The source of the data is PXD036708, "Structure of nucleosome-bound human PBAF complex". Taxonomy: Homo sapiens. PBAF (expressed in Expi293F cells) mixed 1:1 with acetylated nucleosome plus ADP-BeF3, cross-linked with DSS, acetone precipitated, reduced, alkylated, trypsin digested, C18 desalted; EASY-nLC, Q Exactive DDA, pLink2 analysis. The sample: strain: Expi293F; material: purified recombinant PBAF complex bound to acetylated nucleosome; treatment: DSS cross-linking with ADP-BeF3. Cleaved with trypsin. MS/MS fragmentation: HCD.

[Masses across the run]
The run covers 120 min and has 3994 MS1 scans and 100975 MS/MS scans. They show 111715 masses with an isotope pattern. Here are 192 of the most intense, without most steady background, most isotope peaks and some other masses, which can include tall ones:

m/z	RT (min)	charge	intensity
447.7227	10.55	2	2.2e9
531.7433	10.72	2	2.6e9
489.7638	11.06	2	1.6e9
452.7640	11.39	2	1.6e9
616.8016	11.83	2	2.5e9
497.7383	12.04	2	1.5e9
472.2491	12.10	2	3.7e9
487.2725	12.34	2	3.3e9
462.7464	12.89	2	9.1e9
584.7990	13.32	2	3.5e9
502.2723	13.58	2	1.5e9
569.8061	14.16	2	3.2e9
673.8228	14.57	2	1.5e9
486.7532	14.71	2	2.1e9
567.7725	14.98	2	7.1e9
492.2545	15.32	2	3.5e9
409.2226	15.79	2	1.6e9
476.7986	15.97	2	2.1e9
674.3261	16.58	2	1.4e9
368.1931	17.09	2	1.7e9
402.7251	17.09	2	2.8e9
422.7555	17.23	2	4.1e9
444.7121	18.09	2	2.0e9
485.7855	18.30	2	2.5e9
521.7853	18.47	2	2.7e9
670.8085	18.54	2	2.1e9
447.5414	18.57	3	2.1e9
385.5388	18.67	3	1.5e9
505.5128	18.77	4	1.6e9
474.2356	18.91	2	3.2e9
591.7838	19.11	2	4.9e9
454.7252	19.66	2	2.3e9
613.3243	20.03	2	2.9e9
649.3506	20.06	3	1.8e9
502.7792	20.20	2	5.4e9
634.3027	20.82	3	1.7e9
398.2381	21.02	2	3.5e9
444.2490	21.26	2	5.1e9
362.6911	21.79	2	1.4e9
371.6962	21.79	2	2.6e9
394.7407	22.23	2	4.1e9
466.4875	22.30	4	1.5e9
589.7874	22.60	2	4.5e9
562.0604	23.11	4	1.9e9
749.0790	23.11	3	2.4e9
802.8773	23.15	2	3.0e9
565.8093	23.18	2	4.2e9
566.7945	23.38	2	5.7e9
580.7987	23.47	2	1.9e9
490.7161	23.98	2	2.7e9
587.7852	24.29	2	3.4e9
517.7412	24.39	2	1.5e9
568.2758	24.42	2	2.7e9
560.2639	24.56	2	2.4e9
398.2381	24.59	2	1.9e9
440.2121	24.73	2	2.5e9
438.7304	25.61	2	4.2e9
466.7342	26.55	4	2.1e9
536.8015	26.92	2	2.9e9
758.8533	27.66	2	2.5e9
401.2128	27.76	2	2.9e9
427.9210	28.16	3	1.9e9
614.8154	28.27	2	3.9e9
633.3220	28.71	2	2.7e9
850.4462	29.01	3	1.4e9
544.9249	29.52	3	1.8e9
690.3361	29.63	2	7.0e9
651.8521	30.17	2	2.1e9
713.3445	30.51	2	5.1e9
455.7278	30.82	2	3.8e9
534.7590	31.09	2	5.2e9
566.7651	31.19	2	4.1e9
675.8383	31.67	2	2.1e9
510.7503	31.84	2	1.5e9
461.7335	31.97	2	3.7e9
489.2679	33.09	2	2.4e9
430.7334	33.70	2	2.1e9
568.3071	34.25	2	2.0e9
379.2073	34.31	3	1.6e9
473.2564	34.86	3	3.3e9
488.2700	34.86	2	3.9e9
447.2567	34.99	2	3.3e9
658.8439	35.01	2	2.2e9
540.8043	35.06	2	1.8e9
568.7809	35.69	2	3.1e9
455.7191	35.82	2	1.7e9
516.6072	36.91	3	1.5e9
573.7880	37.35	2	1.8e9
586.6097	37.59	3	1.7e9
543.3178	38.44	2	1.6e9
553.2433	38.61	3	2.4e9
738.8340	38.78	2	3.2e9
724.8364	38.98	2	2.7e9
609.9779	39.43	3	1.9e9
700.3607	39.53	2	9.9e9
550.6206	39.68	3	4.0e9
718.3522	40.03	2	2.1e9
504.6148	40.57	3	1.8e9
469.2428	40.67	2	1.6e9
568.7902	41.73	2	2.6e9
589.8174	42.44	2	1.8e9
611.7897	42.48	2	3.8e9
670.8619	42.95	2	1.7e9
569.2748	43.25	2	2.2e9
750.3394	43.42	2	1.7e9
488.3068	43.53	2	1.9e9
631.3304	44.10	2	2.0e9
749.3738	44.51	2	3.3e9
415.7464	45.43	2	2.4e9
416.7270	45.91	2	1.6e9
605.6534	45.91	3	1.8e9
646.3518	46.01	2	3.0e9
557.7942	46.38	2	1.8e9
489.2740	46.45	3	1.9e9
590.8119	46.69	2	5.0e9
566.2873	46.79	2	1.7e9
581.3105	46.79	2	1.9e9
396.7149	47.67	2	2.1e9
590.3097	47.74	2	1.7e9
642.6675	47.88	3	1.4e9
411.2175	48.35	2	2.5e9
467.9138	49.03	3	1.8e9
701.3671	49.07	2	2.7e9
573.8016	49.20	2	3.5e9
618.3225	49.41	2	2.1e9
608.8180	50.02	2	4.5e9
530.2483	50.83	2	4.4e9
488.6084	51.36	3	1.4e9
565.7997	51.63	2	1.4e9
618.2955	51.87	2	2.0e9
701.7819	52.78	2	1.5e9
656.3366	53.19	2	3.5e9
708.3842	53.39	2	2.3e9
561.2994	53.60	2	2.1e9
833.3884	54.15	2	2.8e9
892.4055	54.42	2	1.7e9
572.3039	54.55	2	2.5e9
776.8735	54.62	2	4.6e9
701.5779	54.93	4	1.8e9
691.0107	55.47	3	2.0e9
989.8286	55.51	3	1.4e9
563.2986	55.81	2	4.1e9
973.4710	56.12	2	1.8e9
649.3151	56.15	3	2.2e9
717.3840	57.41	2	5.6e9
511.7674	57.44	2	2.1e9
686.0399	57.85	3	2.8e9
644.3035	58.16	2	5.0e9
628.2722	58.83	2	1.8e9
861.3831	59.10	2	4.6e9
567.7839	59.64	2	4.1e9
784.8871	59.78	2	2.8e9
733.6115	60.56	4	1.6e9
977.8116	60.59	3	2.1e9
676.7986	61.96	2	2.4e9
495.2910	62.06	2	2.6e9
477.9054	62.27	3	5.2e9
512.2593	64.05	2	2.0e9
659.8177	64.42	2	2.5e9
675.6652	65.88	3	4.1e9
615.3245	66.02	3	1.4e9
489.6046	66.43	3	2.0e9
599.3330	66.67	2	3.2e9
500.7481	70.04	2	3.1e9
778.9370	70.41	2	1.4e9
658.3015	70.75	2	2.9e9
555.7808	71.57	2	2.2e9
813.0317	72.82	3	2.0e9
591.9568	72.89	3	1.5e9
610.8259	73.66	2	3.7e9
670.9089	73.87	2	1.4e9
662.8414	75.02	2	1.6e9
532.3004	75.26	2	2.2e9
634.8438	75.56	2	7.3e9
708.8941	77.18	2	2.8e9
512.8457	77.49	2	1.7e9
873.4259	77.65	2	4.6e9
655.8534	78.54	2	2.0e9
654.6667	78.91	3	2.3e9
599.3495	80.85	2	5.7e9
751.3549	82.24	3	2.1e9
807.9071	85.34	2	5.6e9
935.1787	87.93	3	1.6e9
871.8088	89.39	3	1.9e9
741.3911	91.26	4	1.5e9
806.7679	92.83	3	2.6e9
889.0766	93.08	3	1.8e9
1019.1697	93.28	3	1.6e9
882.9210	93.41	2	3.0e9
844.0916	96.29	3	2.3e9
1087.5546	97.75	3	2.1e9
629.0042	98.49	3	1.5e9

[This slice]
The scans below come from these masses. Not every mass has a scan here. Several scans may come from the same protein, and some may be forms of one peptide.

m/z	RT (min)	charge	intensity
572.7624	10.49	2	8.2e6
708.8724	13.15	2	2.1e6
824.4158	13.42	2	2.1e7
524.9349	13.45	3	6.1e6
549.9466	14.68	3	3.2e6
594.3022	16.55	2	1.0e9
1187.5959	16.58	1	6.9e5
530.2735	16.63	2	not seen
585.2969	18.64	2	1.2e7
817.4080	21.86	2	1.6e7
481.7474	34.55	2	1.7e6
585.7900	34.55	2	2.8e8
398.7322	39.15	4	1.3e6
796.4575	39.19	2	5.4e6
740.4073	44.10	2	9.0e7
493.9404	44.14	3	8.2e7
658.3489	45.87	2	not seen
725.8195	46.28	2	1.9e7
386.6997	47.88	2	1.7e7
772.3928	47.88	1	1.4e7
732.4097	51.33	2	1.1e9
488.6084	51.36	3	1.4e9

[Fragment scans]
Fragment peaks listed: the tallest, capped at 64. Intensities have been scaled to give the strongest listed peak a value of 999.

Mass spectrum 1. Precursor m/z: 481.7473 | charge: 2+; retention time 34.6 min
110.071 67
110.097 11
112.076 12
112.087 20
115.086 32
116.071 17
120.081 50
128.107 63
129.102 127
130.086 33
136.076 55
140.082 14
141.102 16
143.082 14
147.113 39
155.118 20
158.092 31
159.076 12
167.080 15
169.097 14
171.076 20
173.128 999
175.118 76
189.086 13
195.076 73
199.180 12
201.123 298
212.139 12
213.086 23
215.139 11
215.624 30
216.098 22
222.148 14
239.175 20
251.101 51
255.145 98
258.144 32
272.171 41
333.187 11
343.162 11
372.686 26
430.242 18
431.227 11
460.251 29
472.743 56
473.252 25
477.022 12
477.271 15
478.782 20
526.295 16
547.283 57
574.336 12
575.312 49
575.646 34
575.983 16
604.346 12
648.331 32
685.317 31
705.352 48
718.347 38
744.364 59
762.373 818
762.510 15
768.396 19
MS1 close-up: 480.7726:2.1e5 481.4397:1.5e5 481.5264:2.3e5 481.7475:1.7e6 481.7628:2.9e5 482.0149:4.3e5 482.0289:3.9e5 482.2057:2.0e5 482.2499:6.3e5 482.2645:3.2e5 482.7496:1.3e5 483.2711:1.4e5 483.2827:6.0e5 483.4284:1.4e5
What each peak is: 175.118: y1, 272.171: y2, 460.251: y4, 547.283: y5, 648.331: y6, 705.352: y7, 762.373: y8, 431.227: y9++, 201.123: b2, 258.144: b3, 158.092: y1-NH3, 255.145: y2-NH3, 744.364: y8-H2O, 372.686: y8-H2O++, 173.128: a2, 472.743: parent-H2O++, 159.076: internal-GT, 171.076: internal-TS-H2O, 189.086: internal-TS, 216.098: internal-GGT, 112.087: R-NH3 immonium
Likeliest peptide: TVGGTSSTPR
ID confidence: secure, 99%
Protein: AT-rich interactive domain-containing protein 2 (ARID2, Q68CP9)

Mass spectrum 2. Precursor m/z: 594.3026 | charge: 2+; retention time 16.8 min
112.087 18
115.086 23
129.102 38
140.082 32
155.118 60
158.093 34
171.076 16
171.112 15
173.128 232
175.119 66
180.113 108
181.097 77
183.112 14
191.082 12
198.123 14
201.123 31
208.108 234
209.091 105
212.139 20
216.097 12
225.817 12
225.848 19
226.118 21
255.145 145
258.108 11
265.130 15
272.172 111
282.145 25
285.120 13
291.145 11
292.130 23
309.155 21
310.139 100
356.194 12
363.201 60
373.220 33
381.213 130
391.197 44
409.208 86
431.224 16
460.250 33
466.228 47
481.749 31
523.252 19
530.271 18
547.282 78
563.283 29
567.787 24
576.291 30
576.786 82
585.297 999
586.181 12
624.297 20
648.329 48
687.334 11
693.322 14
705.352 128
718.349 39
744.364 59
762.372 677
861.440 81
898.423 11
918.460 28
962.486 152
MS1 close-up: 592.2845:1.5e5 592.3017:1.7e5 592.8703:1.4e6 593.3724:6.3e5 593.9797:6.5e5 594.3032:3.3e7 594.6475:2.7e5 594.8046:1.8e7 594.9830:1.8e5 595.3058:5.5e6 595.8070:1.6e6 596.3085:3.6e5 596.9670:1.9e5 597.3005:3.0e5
Compared with scan 1, this peptide measures about 225.11 Da heavier. Shared peaks include that scan's y1, y2, y4, y5, y6, y7, y8 and y9++.
What each peak is: 175.119: y1, 272.172: y2, 373.220: y3, 460.250: y4, 547.282: y5, 648.329: y6, 705.352: y7, 762.372: y8, 861.440: y9, 431.224: y9++, 962.486: y10, 481.749: y10++, 530.271: y11++, 226.118: b2, 158.093: y1-NH3, 255.145: y2-NH3, 356.194: y3-NH3, 687.334: y7-H2O, 744.364: y8-H2O, 208.108: b2-H2O, 209.091: b2-NH3, 309.155: b3-H2O, 310.139: b3-NH3, 409.208: b4-NH3, 466.228: b5-NH3, 523.252: b6-NH3, 624.297: b7-NH3, 898.423: b10-H2O, 198.123: a2, 585.297: parent-H2O++, 173.128: internal-TV-CO, 183.112: internal-TV-H2O, 201.123: internal-TV, 216.097: internal-GGT, 112.087: R-NH3 immonium
Likeliest peptide: QPTVGGTSSTPR
ID confidence: secure, 99%
Protein: AT-rich interactive domain-containing protein 2 (ARID2, Q68CP9)

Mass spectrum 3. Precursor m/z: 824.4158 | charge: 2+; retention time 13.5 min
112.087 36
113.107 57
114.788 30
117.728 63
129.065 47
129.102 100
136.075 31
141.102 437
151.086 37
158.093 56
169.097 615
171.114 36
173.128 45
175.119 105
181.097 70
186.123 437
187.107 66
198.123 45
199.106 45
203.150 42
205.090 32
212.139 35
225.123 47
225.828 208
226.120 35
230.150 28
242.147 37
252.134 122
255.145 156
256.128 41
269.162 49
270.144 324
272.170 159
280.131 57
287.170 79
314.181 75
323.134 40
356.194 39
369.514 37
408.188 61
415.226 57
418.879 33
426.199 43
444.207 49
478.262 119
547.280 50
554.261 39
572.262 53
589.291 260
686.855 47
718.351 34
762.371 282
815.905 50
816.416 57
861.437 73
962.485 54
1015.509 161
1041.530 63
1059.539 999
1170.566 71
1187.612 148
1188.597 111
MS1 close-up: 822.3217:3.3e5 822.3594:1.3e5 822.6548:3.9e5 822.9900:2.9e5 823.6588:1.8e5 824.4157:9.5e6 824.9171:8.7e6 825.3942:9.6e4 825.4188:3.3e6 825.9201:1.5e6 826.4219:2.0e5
Compared with scan 2, this peptide measures about 460.23 Da heavier. The peaks in common include that scan's y1, y2, y5, y8, y9 and y10.
What each peak is: 175.119: y1, 272.170: y2, 547.280: y5, 762.371: y8, 861.437: y9, 962.485: y10, 1059.539: y11, 686.855: y13++, 589.291: b5, 158.093: y1-NH3, 255.145: y2-NH3, 356.194: y3-NH3, 1041.530: y11-H2O, 444.207: b4-NH3, 572.262: b5-NH3, 1170.566: b12-H2O, 815.905: parent-NH3++, 171.114: internal-PT-CO, 181.097: internal-PT-H2O, 198.123: internal-QP-CO, 199.106: internal-PT, 226.120: internal-QP, 287.170: internal-TK(+57.02), 314.181: internal-K(+57.02)Q, 415.226: internal-TK(+57.02)Q, 112.087: R-NH3 immonium
Likeliest peptide: SSTK(+57.02)QPTVGGTSSTPR
ID confidence: favoured, 70%
Could also be: (+57.02)-SSTKQPTVGGTSSTPR (outside chance, 5%)
The peaks do not settle the modification site.
Protein: AT-rich interactive domain-containing protein 2 (ARID2, Q68CP9), if the peptide is right

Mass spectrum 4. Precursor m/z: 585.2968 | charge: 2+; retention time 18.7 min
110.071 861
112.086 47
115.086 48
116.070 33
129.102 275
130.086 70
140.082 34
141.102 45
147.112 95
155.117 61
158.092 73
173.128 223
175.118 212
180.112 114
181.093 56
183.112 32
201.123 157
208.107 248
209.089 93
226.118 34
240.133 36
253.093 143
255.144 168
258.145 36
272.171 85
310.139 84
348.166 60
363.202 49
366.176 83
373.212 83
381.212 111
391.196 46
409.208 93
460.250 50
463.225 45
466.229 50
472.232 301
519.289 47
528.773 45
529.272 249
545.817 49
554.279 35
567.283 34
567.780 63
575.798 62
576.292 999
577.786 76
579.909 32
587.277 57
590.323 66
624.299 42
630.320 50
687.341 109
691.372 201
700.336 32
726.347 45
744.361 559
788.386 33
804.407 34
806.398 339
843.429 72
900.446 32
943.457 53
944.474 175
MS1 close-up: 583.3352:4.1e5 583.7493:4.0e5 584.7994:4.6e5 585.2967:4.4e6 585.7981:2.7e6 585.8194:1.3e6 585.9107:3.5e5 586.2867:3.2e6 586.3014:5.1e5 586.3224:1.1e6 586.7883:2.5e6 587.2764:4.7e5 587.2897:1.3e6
Relative to scan 2, the neutral mass is about 18.01 Da lighter. Recurring here: scan 2's b2, y1, y2 and y4. Shifted by that mass: scan 2's y5 to 529.272, y6 to 630.320, y7 to 687.341, y8 to 744.361, y9 to 843.429.
What each peak is: 175.118: y1, 272.171: y2, 460.250: y4, 529.272: y5, 630.320: y6, 687.341: y7, 744.361: y8, 843.429: y9, 944.474: y10, 226.118: b2, 158.092: y1-NH3, 255.144: y2-NH3, 726.347: y8-H2O, 208.107: b2-H2O, 209.089: b2-NH3, 310.139: b3-NH3, 409.208: b4-NH3, 466.229: b5-NH3, 624.299: b7-NH3, 576.292: parent-H2O++, 173.128: internal-TV-CO, 183.112: internal-TV-H2O, 201.123: internal-TV, 240.133: internal-TVG-H2O, 258.145: internal-TVG, 112.086: R-NH3 immonium
Likeliest peptide: QPTVGGTS(-18.01)STPR
ID confidence: probable, 85%
Protein: AT-rich interactive domain-containing protein 2 (ARID2, Q68CP9)

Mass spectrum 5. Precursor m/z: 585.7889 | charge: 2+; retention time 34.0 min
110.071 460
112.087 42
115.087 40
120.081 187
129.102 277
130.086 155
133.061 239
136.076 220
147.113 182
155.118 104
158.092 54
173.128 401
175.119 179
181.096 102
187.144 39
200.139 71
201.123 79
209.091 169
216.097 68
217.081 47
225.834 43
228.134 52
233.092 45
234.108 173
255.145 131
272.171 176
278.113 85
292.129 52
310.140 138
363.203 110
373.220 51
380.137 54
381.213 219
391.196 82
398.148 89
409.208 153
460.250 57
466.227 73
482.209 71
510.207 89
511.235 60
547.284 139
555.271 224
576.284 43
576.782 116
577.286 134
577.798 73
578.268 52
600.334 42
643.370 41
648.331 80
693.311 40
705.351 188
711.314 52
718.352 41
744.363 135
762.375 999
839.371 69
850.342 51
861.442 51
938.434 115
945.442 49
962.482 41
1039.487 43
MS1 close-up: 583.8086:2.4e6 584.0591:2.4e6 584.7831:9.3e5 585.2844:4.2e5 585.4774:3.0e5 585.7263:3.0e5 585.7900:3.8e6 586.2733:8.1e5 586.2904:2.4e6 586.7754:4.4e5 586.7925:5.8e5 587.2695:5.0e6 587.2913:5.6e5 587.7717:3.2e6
Against scan 2, the neutral mass is about 17.03 Da lighter. Recurring here: scan 2's y3, y4, y5, y6, y7, y8, y9 and y10. Shifted by that mass: scan 2's b2 to 209.091.
What each peak is: 175.119: y1, 272.171: y2, 373.220: y3, 460.250: y4, 547.284: y5, 648.331: y6, 705.351: y7, 762.375: y8, 861.442: y9, 962.482: y10, 209.091: b2, 310.140: b3, 409.208: b4, 466.227: b5, 158.092: y1-NH3, 255.145: y2-NH3, 744.363: y8-H2O, 292.129: b3-H2O, 391.196: b4-H2O, 693.311: b8-H2O, 181.096: a2, 381.213: a4, 576.782: parent-H2O++, 173.128: internal-TV-CO, 201.123: internal-TV, 216.097: internal-GGT, 112.087: R-NH3 immonium, 577.286: parent-H2O++ isotope
Likeliest peptide: (-17.03)-QPTVGGTSSTPR
ID confidence: secure, 99%
Protein: AT-rich interactive domain-containing protein 2 (ARID2, Q68CP9)

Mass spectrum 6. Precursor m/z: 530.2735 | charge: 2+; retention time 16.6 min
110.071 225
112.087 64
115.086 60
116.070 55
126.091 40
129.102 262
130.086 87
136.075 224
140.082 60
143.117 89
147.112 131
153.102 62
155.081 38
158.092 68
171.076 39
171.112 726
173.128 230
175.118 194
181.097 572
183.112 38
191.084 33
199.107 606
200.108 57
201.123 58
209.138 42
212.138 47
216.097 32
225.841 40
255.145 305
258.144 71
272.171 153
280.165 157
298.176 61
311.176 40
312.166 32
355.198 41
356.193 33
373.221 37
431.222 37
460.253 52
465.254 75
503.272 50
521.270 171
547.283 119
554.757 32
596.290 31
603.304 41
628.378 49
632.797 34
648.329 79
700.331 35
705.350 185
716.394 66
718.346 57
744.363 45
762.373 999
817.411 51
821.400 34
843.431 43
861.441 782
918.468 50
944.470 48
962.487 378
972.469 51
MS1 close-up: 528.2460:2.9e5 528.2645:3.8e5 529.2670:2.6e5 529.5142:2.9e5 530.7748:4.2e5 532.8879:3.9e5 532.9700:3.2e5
Compared with scan 1, the neutral mass is about 97.05 Da heavier. Recurring here: scan 1's y1, y2, y4, y5, y6, y7, y8 and y9++. Shifted by that mass: that scan's b2 to 298.176 (b3 here), b3 to 355.198 (b4 here).
What each peak is: 175.118: y1, 272.171: y2, 373.221: y3, 460.253: y4, 547.283: y5, 648.329: y6, 705.350: y7, 762.373: y8, 861.441: y9, 431.222: y9++, 962.487: y10, 199.107: b2, 298.176: b3, 355.198: b4, 158.092: y1-NH3, 255.145: y2-NH3, 356.193: y3-NH3, 744.363: y8-H2O, 843.431: y9-H2O, 944.470: y10-H2O, 181.097: b2-H2O, 280.165: b3-H2O, 171.112: a2, 521.270: parent-H2O++, 173.128: internal-TV-CO, 183.112: internal-TV-H2O, 201.123: internal-TV, 216.097: internal-GGT, 258.144: internal-TVG, 112.087: R-NH3 immonium
Likeliest peptide: PTVGGTSSTPR
ID confidence: secure, 99%
Protein: AT-rich interactive domain-containing protein 2 (ARID2, Q68CP9)

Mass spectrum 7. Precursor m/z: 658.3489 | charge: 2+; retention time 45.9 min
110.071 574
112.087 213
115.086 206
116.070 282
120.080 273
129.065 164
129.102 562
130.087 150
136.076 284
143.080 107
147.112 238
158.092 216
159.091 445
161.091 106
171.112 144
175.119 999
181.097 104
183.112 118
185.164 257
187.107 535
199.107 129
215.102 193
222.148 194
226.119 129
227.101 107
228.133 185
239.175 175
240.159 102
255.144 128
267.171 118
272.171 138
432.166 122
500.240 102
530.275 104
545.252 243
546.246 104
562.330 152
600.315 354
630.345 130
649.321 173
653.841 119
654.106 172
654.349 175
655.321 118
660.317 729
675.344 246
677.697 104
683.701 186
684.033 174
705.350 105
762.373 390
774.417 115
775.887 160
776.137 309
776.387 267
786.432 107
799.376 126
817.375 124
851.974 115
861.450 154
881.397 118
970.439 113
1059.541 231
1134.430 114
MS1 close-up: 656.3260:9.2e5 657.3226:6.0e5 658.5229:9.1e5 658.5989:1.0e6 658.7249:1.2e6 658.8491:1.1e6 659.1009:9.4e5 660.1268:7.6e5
Compared with scan 2, the neutral mass is about 128.09 Da heavier. The peaks in common include scan 2's y1, y2, y7, y8 and y11++.
What each peak is: 175.119: y1, 272.171: y2, 705.350: y7, 762.373: y8, 1059.541: y11, 530.275: y11++, 158.092: y1-NH3, 255.144: y2-NH3, 112.087: R-NH3 immonium
Likeliest peptide: KQPTVGGTSSTPR
ID confidence: secure, 99%
Protein: AT-rich interactive domain-containing protein 2 (ARID2, Q68CP9)

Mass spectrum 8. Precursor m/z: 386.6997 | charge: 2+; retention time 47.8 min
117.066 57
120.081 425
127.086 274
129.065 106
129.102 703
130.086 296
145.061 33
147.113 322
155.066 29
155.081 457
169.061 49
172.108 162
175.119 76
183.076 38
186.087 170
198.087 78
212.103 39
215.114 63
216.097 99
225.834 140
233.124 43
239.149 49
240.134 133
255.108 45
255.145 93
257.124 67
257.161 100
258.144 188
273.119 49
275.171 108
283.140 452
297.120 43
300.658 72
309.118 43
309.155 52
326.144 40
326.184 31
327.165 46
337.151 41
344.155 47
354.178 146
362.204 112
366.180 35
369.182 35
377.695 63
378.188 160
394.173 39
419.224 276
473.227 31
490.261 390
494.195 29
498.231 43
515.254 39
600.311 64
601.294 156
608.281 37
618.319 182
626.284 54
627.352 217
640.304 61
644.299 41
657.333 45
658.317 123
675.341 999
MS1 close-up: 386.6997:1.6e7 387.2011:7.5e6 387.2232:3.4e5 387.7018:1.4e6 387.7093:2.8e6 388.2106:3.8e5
What each peak is: 147.113: y1, 275.171: y2, 362.204: y3, 419.224: y4, 490.261: y5, 618.319: y6, 675.341: y7, 155.081: b2, 283.140: b3, 354.178: b4, 498.231: b6, 626.284: b7, 129.102: y1-H2O, 130.086: y1-NH3, 257.161: y2-H2O, 258.144: y2-NH3, 600.311: y6-H2O, 601.294: y6-NH3, 300.658: y6-H2O++, 657.333: y7-H2O, 658.317: y7-NH3, 337.151: b4-NH3, 394.173: b5-NH3, 608.281: b7-H2O, 127.086: a2, 255.145: a3, 326.184: a4, 377.695: parent-H2O++, 378.188: parent-NH3++, 117.066: internal-GS-CO, 129.065: internal-AG, 145.061: internal-GS, 186.087: internal-GQ, 198.087: internal-SQ-H2O, 216.097: internal-SQ, 255.108: internal-GSQ-H2O, 257.124: internal-GQA, 273.119: internal-GSQ, 344.155: internal-QAGS
Likeliest peptide: PGQAGSQK
ID confidence: secure, 99%
Protein: AT-rich interactive domain-containing protein 2 (ARID2, Q68CP9)

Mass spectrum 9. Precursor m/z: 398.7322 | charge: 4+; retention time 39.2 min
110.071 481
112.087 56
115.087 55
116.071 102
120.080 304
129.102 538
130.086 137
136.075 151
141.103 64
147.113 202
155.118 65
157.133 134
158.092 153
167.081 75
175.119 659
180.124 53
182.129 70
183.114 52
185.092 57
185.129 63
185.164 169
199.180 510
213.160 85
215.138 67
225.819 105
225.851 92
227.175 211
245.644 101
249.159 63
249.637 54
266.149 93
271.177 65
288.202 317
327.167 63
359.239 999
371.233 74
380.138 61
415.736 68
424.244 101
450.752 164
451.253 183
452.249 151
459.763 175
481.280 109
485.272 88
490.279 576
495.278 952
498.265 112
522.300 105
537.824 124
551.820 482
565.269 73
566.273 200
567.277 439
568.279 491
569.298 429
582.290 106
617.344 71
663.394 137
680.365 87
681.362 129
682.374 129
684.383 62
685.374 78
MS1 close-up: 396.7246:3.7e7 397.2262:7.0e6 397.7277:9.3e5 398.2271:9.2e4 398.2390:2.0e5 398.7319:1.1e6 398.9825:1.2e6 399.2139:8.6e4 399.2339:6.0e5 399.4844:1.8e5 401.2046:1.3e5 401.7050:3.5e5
What each peak is: 175.119: y1, 288.202: y2, 359.239: y3, 180.124: y3++, 490.279: y4, 245.644: y4++, 663.394: b6, 424.244: b8++, 459.763: b9++, 495.278: b10++, 551.820: b11++, 617.344: b12++, 158.092: y1-NH3, 271.177: y2-NH3, 182.129: b2-H2O, 183.114: b2-NH3, 450.752: b9-H2O++, 451.253: b9-NH3++, 157.133: internal-AI-CO, 167.081: internal-PS-H2O, 185.092: internal-PS, 185.129: internal-AI, 185.164: internal-IV-CO, 213.160: internal-IV, 327.167: internal-PSAA, 110.071: H immonium, 112.087: R-NH3 immonium
Likeliest peptide: KAIVNHPSAALMALR
ID confidence: secure, 99%
Protein: AT-rich interactive domain-containing protein 2 (ARID2, Q68CP9)

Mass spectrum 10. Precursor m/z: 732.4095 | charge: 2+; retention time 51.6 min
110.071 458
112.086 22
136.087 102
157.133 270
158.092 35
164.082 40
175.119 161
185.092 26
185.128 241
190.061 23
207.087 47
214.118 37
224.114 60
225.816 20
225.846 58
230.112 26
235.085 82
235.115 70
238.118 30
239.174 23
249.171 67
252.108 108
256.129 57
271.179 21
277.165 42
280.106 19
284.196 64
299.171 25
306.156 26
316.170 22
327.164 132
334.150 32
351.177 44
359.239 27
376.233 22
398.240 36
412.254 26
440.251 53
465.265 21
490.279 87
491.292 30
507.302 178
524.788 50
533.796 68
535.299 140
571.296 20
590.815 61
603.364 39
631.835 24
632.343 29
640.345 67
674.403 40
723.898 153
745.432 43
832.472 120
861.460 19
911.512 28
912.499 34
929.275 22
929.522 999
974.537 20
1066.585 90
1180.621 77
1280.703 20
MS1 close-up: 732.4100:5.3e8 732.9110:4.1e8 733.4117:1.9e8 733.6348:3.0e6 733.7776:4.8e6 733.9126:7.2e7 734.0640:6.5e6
Compared with scan 9, the neutral mass is about 128.10 Da lighter. The peaks in common include that scan's y1, y3 and y4. Shifted by that mass: that scan's b6 to 535.299 (b5 here).
What each peak is: 175.119: y1, 359.239: y3, 490.279: y4, 603.364: y5, 674.403: y6, 745.432: y7, 832.472: y8, 929.522: y9, 465.265: y9++, 1066.585: y10, 533.796: y10++, 1180.621: y11, 590.815: y11++, 640.345: y12++, 185.128: b2, 284.196: b3, 398.240: b4, 535.299: b5, 632.343: b6, 861.460: b9, 974.537: b10, 158.092: y1-NH3, 271.179: y2-NH3, 911.512: y9-H2O, 912.499: y9-NH3, 524.788: y10-H2O++, 631.835: y12-NH3++, 157.133: a2, 507.302: a5, 723.898: parent-NH3++, 185.092: internal-PS, 214.118: internal-VN, 224.114: internal-NH-CO, 230.112: internal-SAA, 238.118: internal-PSA-H2O, 252.108: internal-NH, 256.129: internal-PSA, 316.170: internal-ALM, 327.164: internal-PSAA, 351.177: internal-VNH, 440.251: internal-PSAAL, 110.071: H immonium, 112.086: R-NH3 immonium
Likeliest peptide: AIVNHPSAALMALR
ID confidence: secure, 99%
Protein: AT-rich interactive domain-containing protein 2 (ARID2, Q68CP9)

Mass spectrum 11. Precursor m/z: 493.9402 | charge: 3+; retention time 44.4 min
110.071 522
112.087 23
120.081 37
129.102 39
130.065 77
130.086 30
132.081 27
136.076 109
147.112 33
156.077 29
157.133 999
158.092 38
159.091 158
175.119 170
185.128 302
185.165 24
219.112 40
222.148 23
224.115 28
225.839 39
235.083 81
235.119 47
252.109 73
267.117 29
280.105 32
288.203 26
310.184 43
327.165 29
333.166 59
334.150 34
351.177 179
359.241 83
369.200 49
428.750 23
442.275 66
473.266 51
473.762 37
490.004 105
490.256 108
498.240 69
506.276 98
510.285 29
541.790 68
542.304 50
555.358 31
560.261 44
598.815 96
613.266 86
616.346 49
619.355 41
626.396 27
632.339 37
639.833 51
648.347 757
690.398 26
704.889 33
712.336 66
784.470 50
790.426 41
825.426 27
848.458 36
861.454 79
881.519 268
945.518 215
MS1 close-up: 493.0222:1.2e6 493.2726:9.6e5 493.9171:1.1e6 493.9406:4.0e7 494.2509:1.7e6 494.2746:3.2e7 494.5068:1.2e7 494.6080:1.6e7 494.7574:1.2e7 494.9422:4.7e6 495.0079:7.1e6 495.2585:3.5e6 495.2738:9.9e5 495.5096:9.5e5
Against scan 10, this peptide measures about 15.99 Da heavier. Recurring here: scan 10's b2, b6, b9, y1 and y3. Shifted by that mass: that scan's y4 to 506.276, y5 to 619.355, y6 to 690.398, y8 to 848.458, y9 to 945.518.
What each peak is: 175.119: y1, 288.203: y2, 359.241: y3, 506.276: y4, 619.355: y5, 310.184: y5++, 690.398: y6, 848.458: y8, 945.518: y9, 473.266: y9++, 541.790: y10++, 598.815: y11++, 648.347: y12++, 704.889: y13++, 185.128: b2, 632.339: b6, 790.426: b8, 861.454: b9, 158.092: y1-NH3, 442.275: y4-CH4SO, 555.358: y5-CH4SO, 626.396: y6-CH4SO, 784.470: y8-CH4SO, 881.519: y9-CH4SO, 616.346: y12-CH4SO++, 639.833: y12-NH3++, 157.133: a2, 224.115: internal-NH-CO, 235.119: internal-HP, 252.109: internal-NH, 327.165: internal-PSAA, 351.177: internal-VNH, 110.071: H immonium, 112.087: R-NH3 immonium
Likeliest peptide: AIVNHPSAALM(+15.99)ALR
ID confidence: secure, 99%
Protein: AT-rich interactive domain-containing protein 2 (ARID2, Q68CP9)

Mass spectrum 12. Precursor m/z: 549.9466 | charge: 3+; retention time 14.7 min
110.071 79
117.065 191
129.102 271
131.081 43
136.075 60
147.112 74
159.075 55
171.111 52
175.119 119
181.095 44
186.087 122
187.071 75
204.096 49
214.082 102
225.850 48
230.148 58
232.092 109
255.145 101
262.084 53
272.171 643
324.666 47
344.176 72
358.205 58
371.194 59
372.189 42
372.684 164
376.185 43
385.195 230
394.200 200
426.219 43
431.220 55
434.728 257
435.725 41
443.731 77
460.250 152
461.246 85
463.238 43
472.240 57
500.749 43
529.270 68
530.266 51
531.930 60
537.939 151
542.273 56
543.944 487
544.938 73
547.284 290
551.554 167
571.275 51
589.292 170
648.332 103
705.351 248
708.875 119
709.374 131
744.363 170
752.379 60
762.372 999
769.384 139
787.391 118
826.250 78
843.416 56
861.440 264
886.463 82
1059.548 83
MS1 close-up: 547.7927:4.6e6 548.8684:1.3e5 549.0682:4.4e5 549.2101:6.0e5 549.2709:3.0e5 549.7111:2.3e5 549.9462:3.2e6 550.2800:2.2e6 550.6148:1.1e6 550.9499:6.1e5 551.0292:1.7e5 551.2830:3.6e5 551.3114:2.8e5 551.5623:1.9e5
Compared with scan 7, this peptide measures about 332.13 Da heavier. Recurring here: that scan's y1, y2, y7, y8, y11 and y11++.
What each peak is: 175.119: y1, 272.171: y2, 460.250: y4, 547.284: y5, 648.332: y6, 324.666: y6++, 705.351: y7, 762.372: y8, 861.440: y9, 431.220: y9++, 1059.548: y11, 530.266: y11++, 708.875: y14++, 752.379: y15++, 232.092: b2, 589.292: b5, 787.391: b7, 394.200: b7++, 886.463: b8, 443.731: b8++, 472.240: b9++, 500.749: b10++, 255.145: y2-NH3, 529.270: y5-H2O, 344.176: y7-H2O++, 744.363: y8-H2O, 372.684: y8-H2O++, 843.416: y9-H2O, 214.082: b2-H2O, 571.275: b5-H2O, 769.384: b7-H2O, 385.195: b7-H2O++, 434.728: b8-H2O++, 463.238: b9-H2O++, 542.273: b11-H2O++, 117.065: a1, 204.096: a2, 543.944: parent-H2O+++, 131.081: internal-GT-CO, 159.075: internal-GT, 230.148: internal-TK, 358.205: internal-TKQ, 709.374: y14++ isotope
Likeliest peptide: (+57.02)-SSTKQPTVGGTSSTPR
ID confidence: favoured, 80%
Protein: AT-rich interactive domain-containing protein 2 (ARID2, Q68CP9), if the peptide is right

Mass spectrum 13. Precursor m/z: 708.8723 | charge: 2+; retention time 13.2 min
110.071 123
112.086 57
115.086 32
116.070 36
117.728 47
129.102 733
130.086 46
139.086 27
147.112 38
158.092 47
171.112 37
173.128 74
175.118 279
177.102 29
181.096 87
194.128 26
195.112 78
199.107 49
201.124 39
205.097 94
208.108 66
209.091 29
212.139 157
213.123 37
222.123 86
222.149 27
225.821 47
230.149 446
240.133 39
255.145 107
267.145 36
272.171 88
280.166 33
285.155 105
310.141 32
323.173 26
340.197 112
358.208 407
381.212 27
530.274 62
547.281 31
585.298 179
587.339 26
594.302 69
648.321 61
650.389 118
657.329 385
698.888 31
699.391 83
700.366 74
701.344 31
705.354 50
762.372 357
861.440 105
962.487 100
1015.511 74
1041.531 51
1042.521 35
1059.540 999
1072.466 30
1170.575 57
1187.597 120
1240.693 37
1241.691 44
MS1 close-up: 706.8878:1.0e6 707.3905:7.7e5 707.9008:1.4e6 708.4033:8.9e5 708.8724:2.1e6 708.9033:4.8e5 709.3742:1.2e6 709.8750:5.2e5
Against scan 7, the neutral mass is about 101.05 Da heavier. Recurring here: that scan's y1, y2, y7, y8, y11 and y11++.
What each peak is: 175.118: y1, 272.171: y2, 547.281: y5, 705.354: y7, 762.372: y8, 861.440: y9, 962.487: y10, 1059.540: y11, 530.274: y11++, 1187.597: y12, 594.302: y12++, 230.149: b2, 358.208: b3, 158.092: y1-NH3, 255.145: y2-NH3, 1041.531: y11-H2O, 1042.521: y11-NH3, 1170.575: y12-NH3, 585.298: y12-H2O++, 212.139: b2-H2O, 213.123: b2-NH3, 340.197: b3-H2O, 700.366: parent-NH3++, 171.112: internal-PT-CO, 173.128: internal-TV-CO, 181.096: internal-PT-H2O, 199.107: internal-PT, 201.124: internal-TV, 112.086: R-NH3 immonium
Likeliest peptide: TKQPTVGGTSSTPR
ID confidence: secure, 99%
Protein: AT-rich interactive domain-containing protein 2 (ARID2, Q68CP9)

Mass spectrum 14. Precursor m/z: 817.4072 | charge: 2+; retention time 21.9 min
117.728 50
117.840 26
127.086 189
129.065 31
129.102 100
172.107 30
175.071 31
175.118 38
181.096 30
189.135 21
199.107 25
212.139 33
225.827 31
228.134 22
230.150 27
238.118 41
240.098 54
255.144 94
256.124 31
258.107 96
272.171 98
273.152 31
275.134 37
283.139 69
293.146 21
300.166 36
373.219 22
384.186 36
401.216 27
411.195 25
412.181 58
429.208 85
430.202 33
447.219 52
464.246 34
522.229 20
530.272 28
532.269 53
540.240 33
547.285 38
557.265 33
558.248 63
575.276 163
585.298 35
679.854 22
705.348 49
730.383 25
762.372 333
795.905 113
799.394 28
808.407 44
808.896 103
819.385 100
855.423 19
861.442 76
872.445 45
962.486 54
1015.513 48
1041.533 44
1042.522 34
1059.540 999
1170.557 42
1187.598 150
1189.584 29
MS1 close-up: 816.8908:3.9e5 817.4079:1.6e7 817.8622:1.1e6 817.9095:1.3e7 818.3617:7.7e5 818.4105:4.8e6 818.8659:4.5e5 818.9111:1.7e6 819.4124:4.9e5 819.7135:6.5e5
Relative to scan 13, the neutral mass is about 217.07 Da heavier. Recurring here: scan 13's y5, y7, y8, y9, y10, y11, y11++ and y12. Shifted by that mass: scan 13's b2 to 447.219 (b4 here), b3 to 575.276 (b5 here).
What each peak is: 175.118: y1, 272.171: y2, 373.219: y3, 547.285: y5, 705.348: y7, 762.372: y8, 861.442: y9, 962.486: y10, 1059.540: y11, 530.272: y11++, 1187.598: y12, 679.854: y13++, 730.383: y14++, 175.071: b2, 447.219: b4, 575.276: b5, 872.445: b8, 255.144: y2-NH3, 1041.533: y11-H2O, 1042.522: y11-NH3, 585.298: y12-H2O++, 258.107: b3-H2O, 429.208: b4-H2O, 557.265: b5-H2O, 558.248: b5-NH3, 855.423: b8-NH3, 808.407: parent-H2O++, 808.896: parent-NH3++, 181.096: internal-PT-H2O, 199.107: internal-PT, 300.166: internal-K(+43.01)Q, 401.216: internal-TK(+43.01)Q
Likeliest peptide: SSTK(+43.01)QPTVGGTSSTPR
ID confidence: probable, 90%
Protein: AT-rich interactive domain-containing protein 2 (ARID2, Q68CP9)

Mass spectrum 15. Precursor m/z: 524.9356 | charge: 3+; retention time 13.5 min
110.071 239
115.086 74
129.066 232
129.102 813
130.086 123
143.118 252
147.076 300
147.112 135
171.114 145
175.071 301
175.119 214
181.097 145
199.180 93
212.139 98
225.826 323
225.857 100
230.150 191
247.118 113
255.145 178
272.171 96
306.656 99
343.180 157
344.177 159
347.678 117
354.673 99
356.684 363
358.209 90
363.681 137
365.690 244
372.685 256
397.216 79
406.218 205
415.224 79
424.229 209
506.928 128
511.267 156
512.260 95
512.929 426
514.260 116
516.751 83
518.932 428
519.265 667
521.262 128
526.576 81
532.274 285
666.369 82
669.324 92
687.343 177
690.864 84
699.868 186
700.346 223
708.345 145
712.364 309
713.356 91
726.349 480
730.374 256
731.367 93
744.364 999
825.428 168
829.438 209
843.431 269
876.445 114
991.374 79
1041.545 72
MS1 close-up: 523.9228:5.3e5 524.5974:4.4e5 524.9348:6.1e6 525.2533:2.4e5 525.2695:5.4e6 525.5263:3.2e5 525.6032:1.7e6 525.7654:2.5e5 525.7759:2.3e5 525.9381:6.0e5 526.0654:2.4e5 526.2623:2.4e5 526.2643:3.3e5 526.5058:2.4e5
What each peak is: 175.119: y1, 272.171: y2, 687.343: y7, 344.177: y7++, 744.364: y8, 372.685: y8++, 843.431: y9, 699.868: y14++, 175.071: b2, 532.274: b5, 730.374: b7, 365.690: b7++, 829.438: b8, 415.224: b8++, 255.145: y2-NH3, 424.229: y4-H2O, 511.267: y5-H2O, 726.349: y8-H2O, 363.681: y8-H2O++, 825.428: y9-H2O, 512.260: y11-H2O++, 690.864: y14-H2O++, 514.260: b5-H2O, 306.656: b6-NH3++, 712.364: b7-H2O, 356.684: b7-H2O++, 406.218: b8-H2O++, 147.076: a2, 518.932: parent-H2O+++, 519.265: parent-NH3+++, 181.097: internal-T(-18.01)P, 212.139: internal-TK-H2O, 230.150: internal-TK, 358.209: internal-TKQ
Likeliest peptide: SSTKQPTVGGTSST(-18.01)PR
ID confidence: outside chance, 15%
Could also be: SSTKQPTVGGTSS(-18.01)TPR (outside chance, 10%); SSTKQPTVGGTS(-18.01)STPR (outside chance, 5%); SSTKQPTVGGT(-18.01)SSTPR (outside chance, 5%)
The peaks do not settle the modification site.
Protein: AT-rich interactive domain-containing protein 2 (ARID2, Q68CP9), if the peptide is right

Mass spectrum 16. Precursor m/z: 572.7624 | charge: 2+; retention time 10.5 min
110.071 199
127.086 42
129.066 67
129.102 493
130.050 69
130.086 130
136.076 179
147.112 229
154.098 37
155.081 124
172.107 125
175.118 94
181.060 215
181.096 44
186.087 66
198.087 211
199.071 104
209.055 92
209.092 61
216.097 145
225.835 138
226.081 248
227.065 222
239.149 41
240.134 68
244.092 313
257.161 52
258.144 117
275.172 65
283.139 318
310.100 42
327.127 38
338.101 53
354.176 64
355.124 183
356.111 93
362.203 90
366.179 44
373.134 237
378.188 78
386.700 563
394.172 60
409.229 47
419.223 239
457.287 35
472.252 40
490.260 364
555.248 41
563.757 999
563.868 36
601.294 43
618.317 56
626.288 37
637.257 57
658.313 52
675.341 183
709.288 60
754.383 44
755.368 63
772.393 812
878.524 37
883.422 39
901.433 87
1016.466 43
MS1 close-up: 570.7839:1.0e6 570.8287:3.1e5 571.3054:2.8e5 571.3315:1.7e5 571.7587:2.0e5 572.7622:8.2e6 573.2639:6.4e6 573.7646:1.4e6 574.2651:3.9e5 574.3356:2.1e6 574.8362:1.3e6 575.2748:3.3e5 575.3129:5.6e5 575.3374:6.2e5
Against scan 8, this peptide measures about 372.13 Da heavier. Recurring here: scan 8's y1, y2, y3, y4, y5, y6 and y7.
What each peak is: 147.112: y1, 275.172: y2, 362.203: y3, 419.223: y4, 490.260: y5, 618.317: y6, 675.341: y7, 772.393: y8, 386.700: y8++, 901.433: y9, 1016.466: y10, 244.092: b2, 373.134: b3, 129.102: y1-H2O, 130.086: y1-NH3, 257.161: y2-H2O, 258.144: y2-NH3, 472.252: y5-H2O, 601.294: y6-NH3, 658.313: y7-NH3, 754.383: y8-H2O, 755.368: y8-NH3, 378.188: y8-NH3++, 883.422: y9-H2O, 226.081: b2-H2O, 227.065: b2-NH3, 355.124: b3-H2O, 356.111: b3-NH3, 637.257: b6-H2O, 216.097: a2, 563.757: parent-H2O++, 127.086: internal-PG-CO, 129.066: internal-AG, 155.081: internal-PG, 186.087: internal-GQ, 283.139: internal-PGQ, 354.176: internal-PGQA
Likeliest peptide: QDEPGQAGSQK
ID confidence: secure, 99%
Protein: AT-rich interactive domain-containing protein 2 (ARID2, Q68CP9)

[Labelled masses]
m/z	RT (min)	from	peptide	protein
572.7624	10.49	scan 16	QDEPGQAGSQK	ARID2
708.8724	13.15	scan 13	TKQPTVGGTSSTPR	ARID2
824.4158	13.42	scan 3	SSTK(+57.02)QPTVGGTSSTPR (uncertain)	ARID2, if the peptide is right
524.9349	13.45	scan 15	SSTKQPTVGGTSST(-18.01)PR (only a guess)	ARID2, if the peptide is right
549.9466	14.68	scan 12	(+57.02)-SSTKQPTVGGTSSTPR (uncertain)	ARID2, if the peptide is right
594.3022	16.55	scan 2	QPTVGGTSSTPR	ARID2
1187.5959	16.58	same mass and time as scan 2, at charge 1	QPTVGGTSSTPR	ARID2
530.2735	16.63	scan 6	PTVGGTSSTPR	ARID2
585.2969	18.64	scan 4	QPTVGGTS(-18.01)STPR	ARID2
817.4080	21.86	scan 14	SSTK(+43.01)QPTVGGTSSTPR	ARID2
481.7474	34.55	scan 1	TVGGTSSTPR	ARID2
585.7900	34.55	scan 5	(-17.03)-QPTVGGTSSTPR	ARID2
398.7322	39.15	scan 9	KAIVNHPSAALMALR	ARID2
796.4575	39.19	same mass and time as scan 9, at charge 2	KAIVNHPSAALMALR	ARID2
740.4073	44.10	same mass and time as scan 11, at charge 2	AIVNHPSAALM(+15.99)ALR	ARID2
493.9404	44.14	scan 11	AIVNHPSAALM(+15.99)ALR	ARID2
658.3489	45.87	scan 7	KQPTVGGTSSTPR	ARID2
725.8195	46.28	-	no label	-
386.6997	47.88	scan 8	PGQAGSQK	ARID2
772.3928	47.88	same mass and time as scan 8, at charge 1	PGQAGSQK	ARID2
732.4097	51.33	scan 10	AIVNHPSAALMALR	ARID2
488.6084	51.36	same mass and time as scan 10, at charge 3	AIVNHPSAALMALR	ARID2

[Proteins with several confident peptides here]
- Scans 1, 2, 4, 5, 6, 7, 8, 9, 10, 11, 13, 14 and 16: 10 peptides of AT-rich interactive domain-containing protein 2 (ARID2, Q68CP9). These scans cover residues 1702-1728 and 1731-1745 of its 1835 residues. Scans 3, 12 and 15 may belong here too.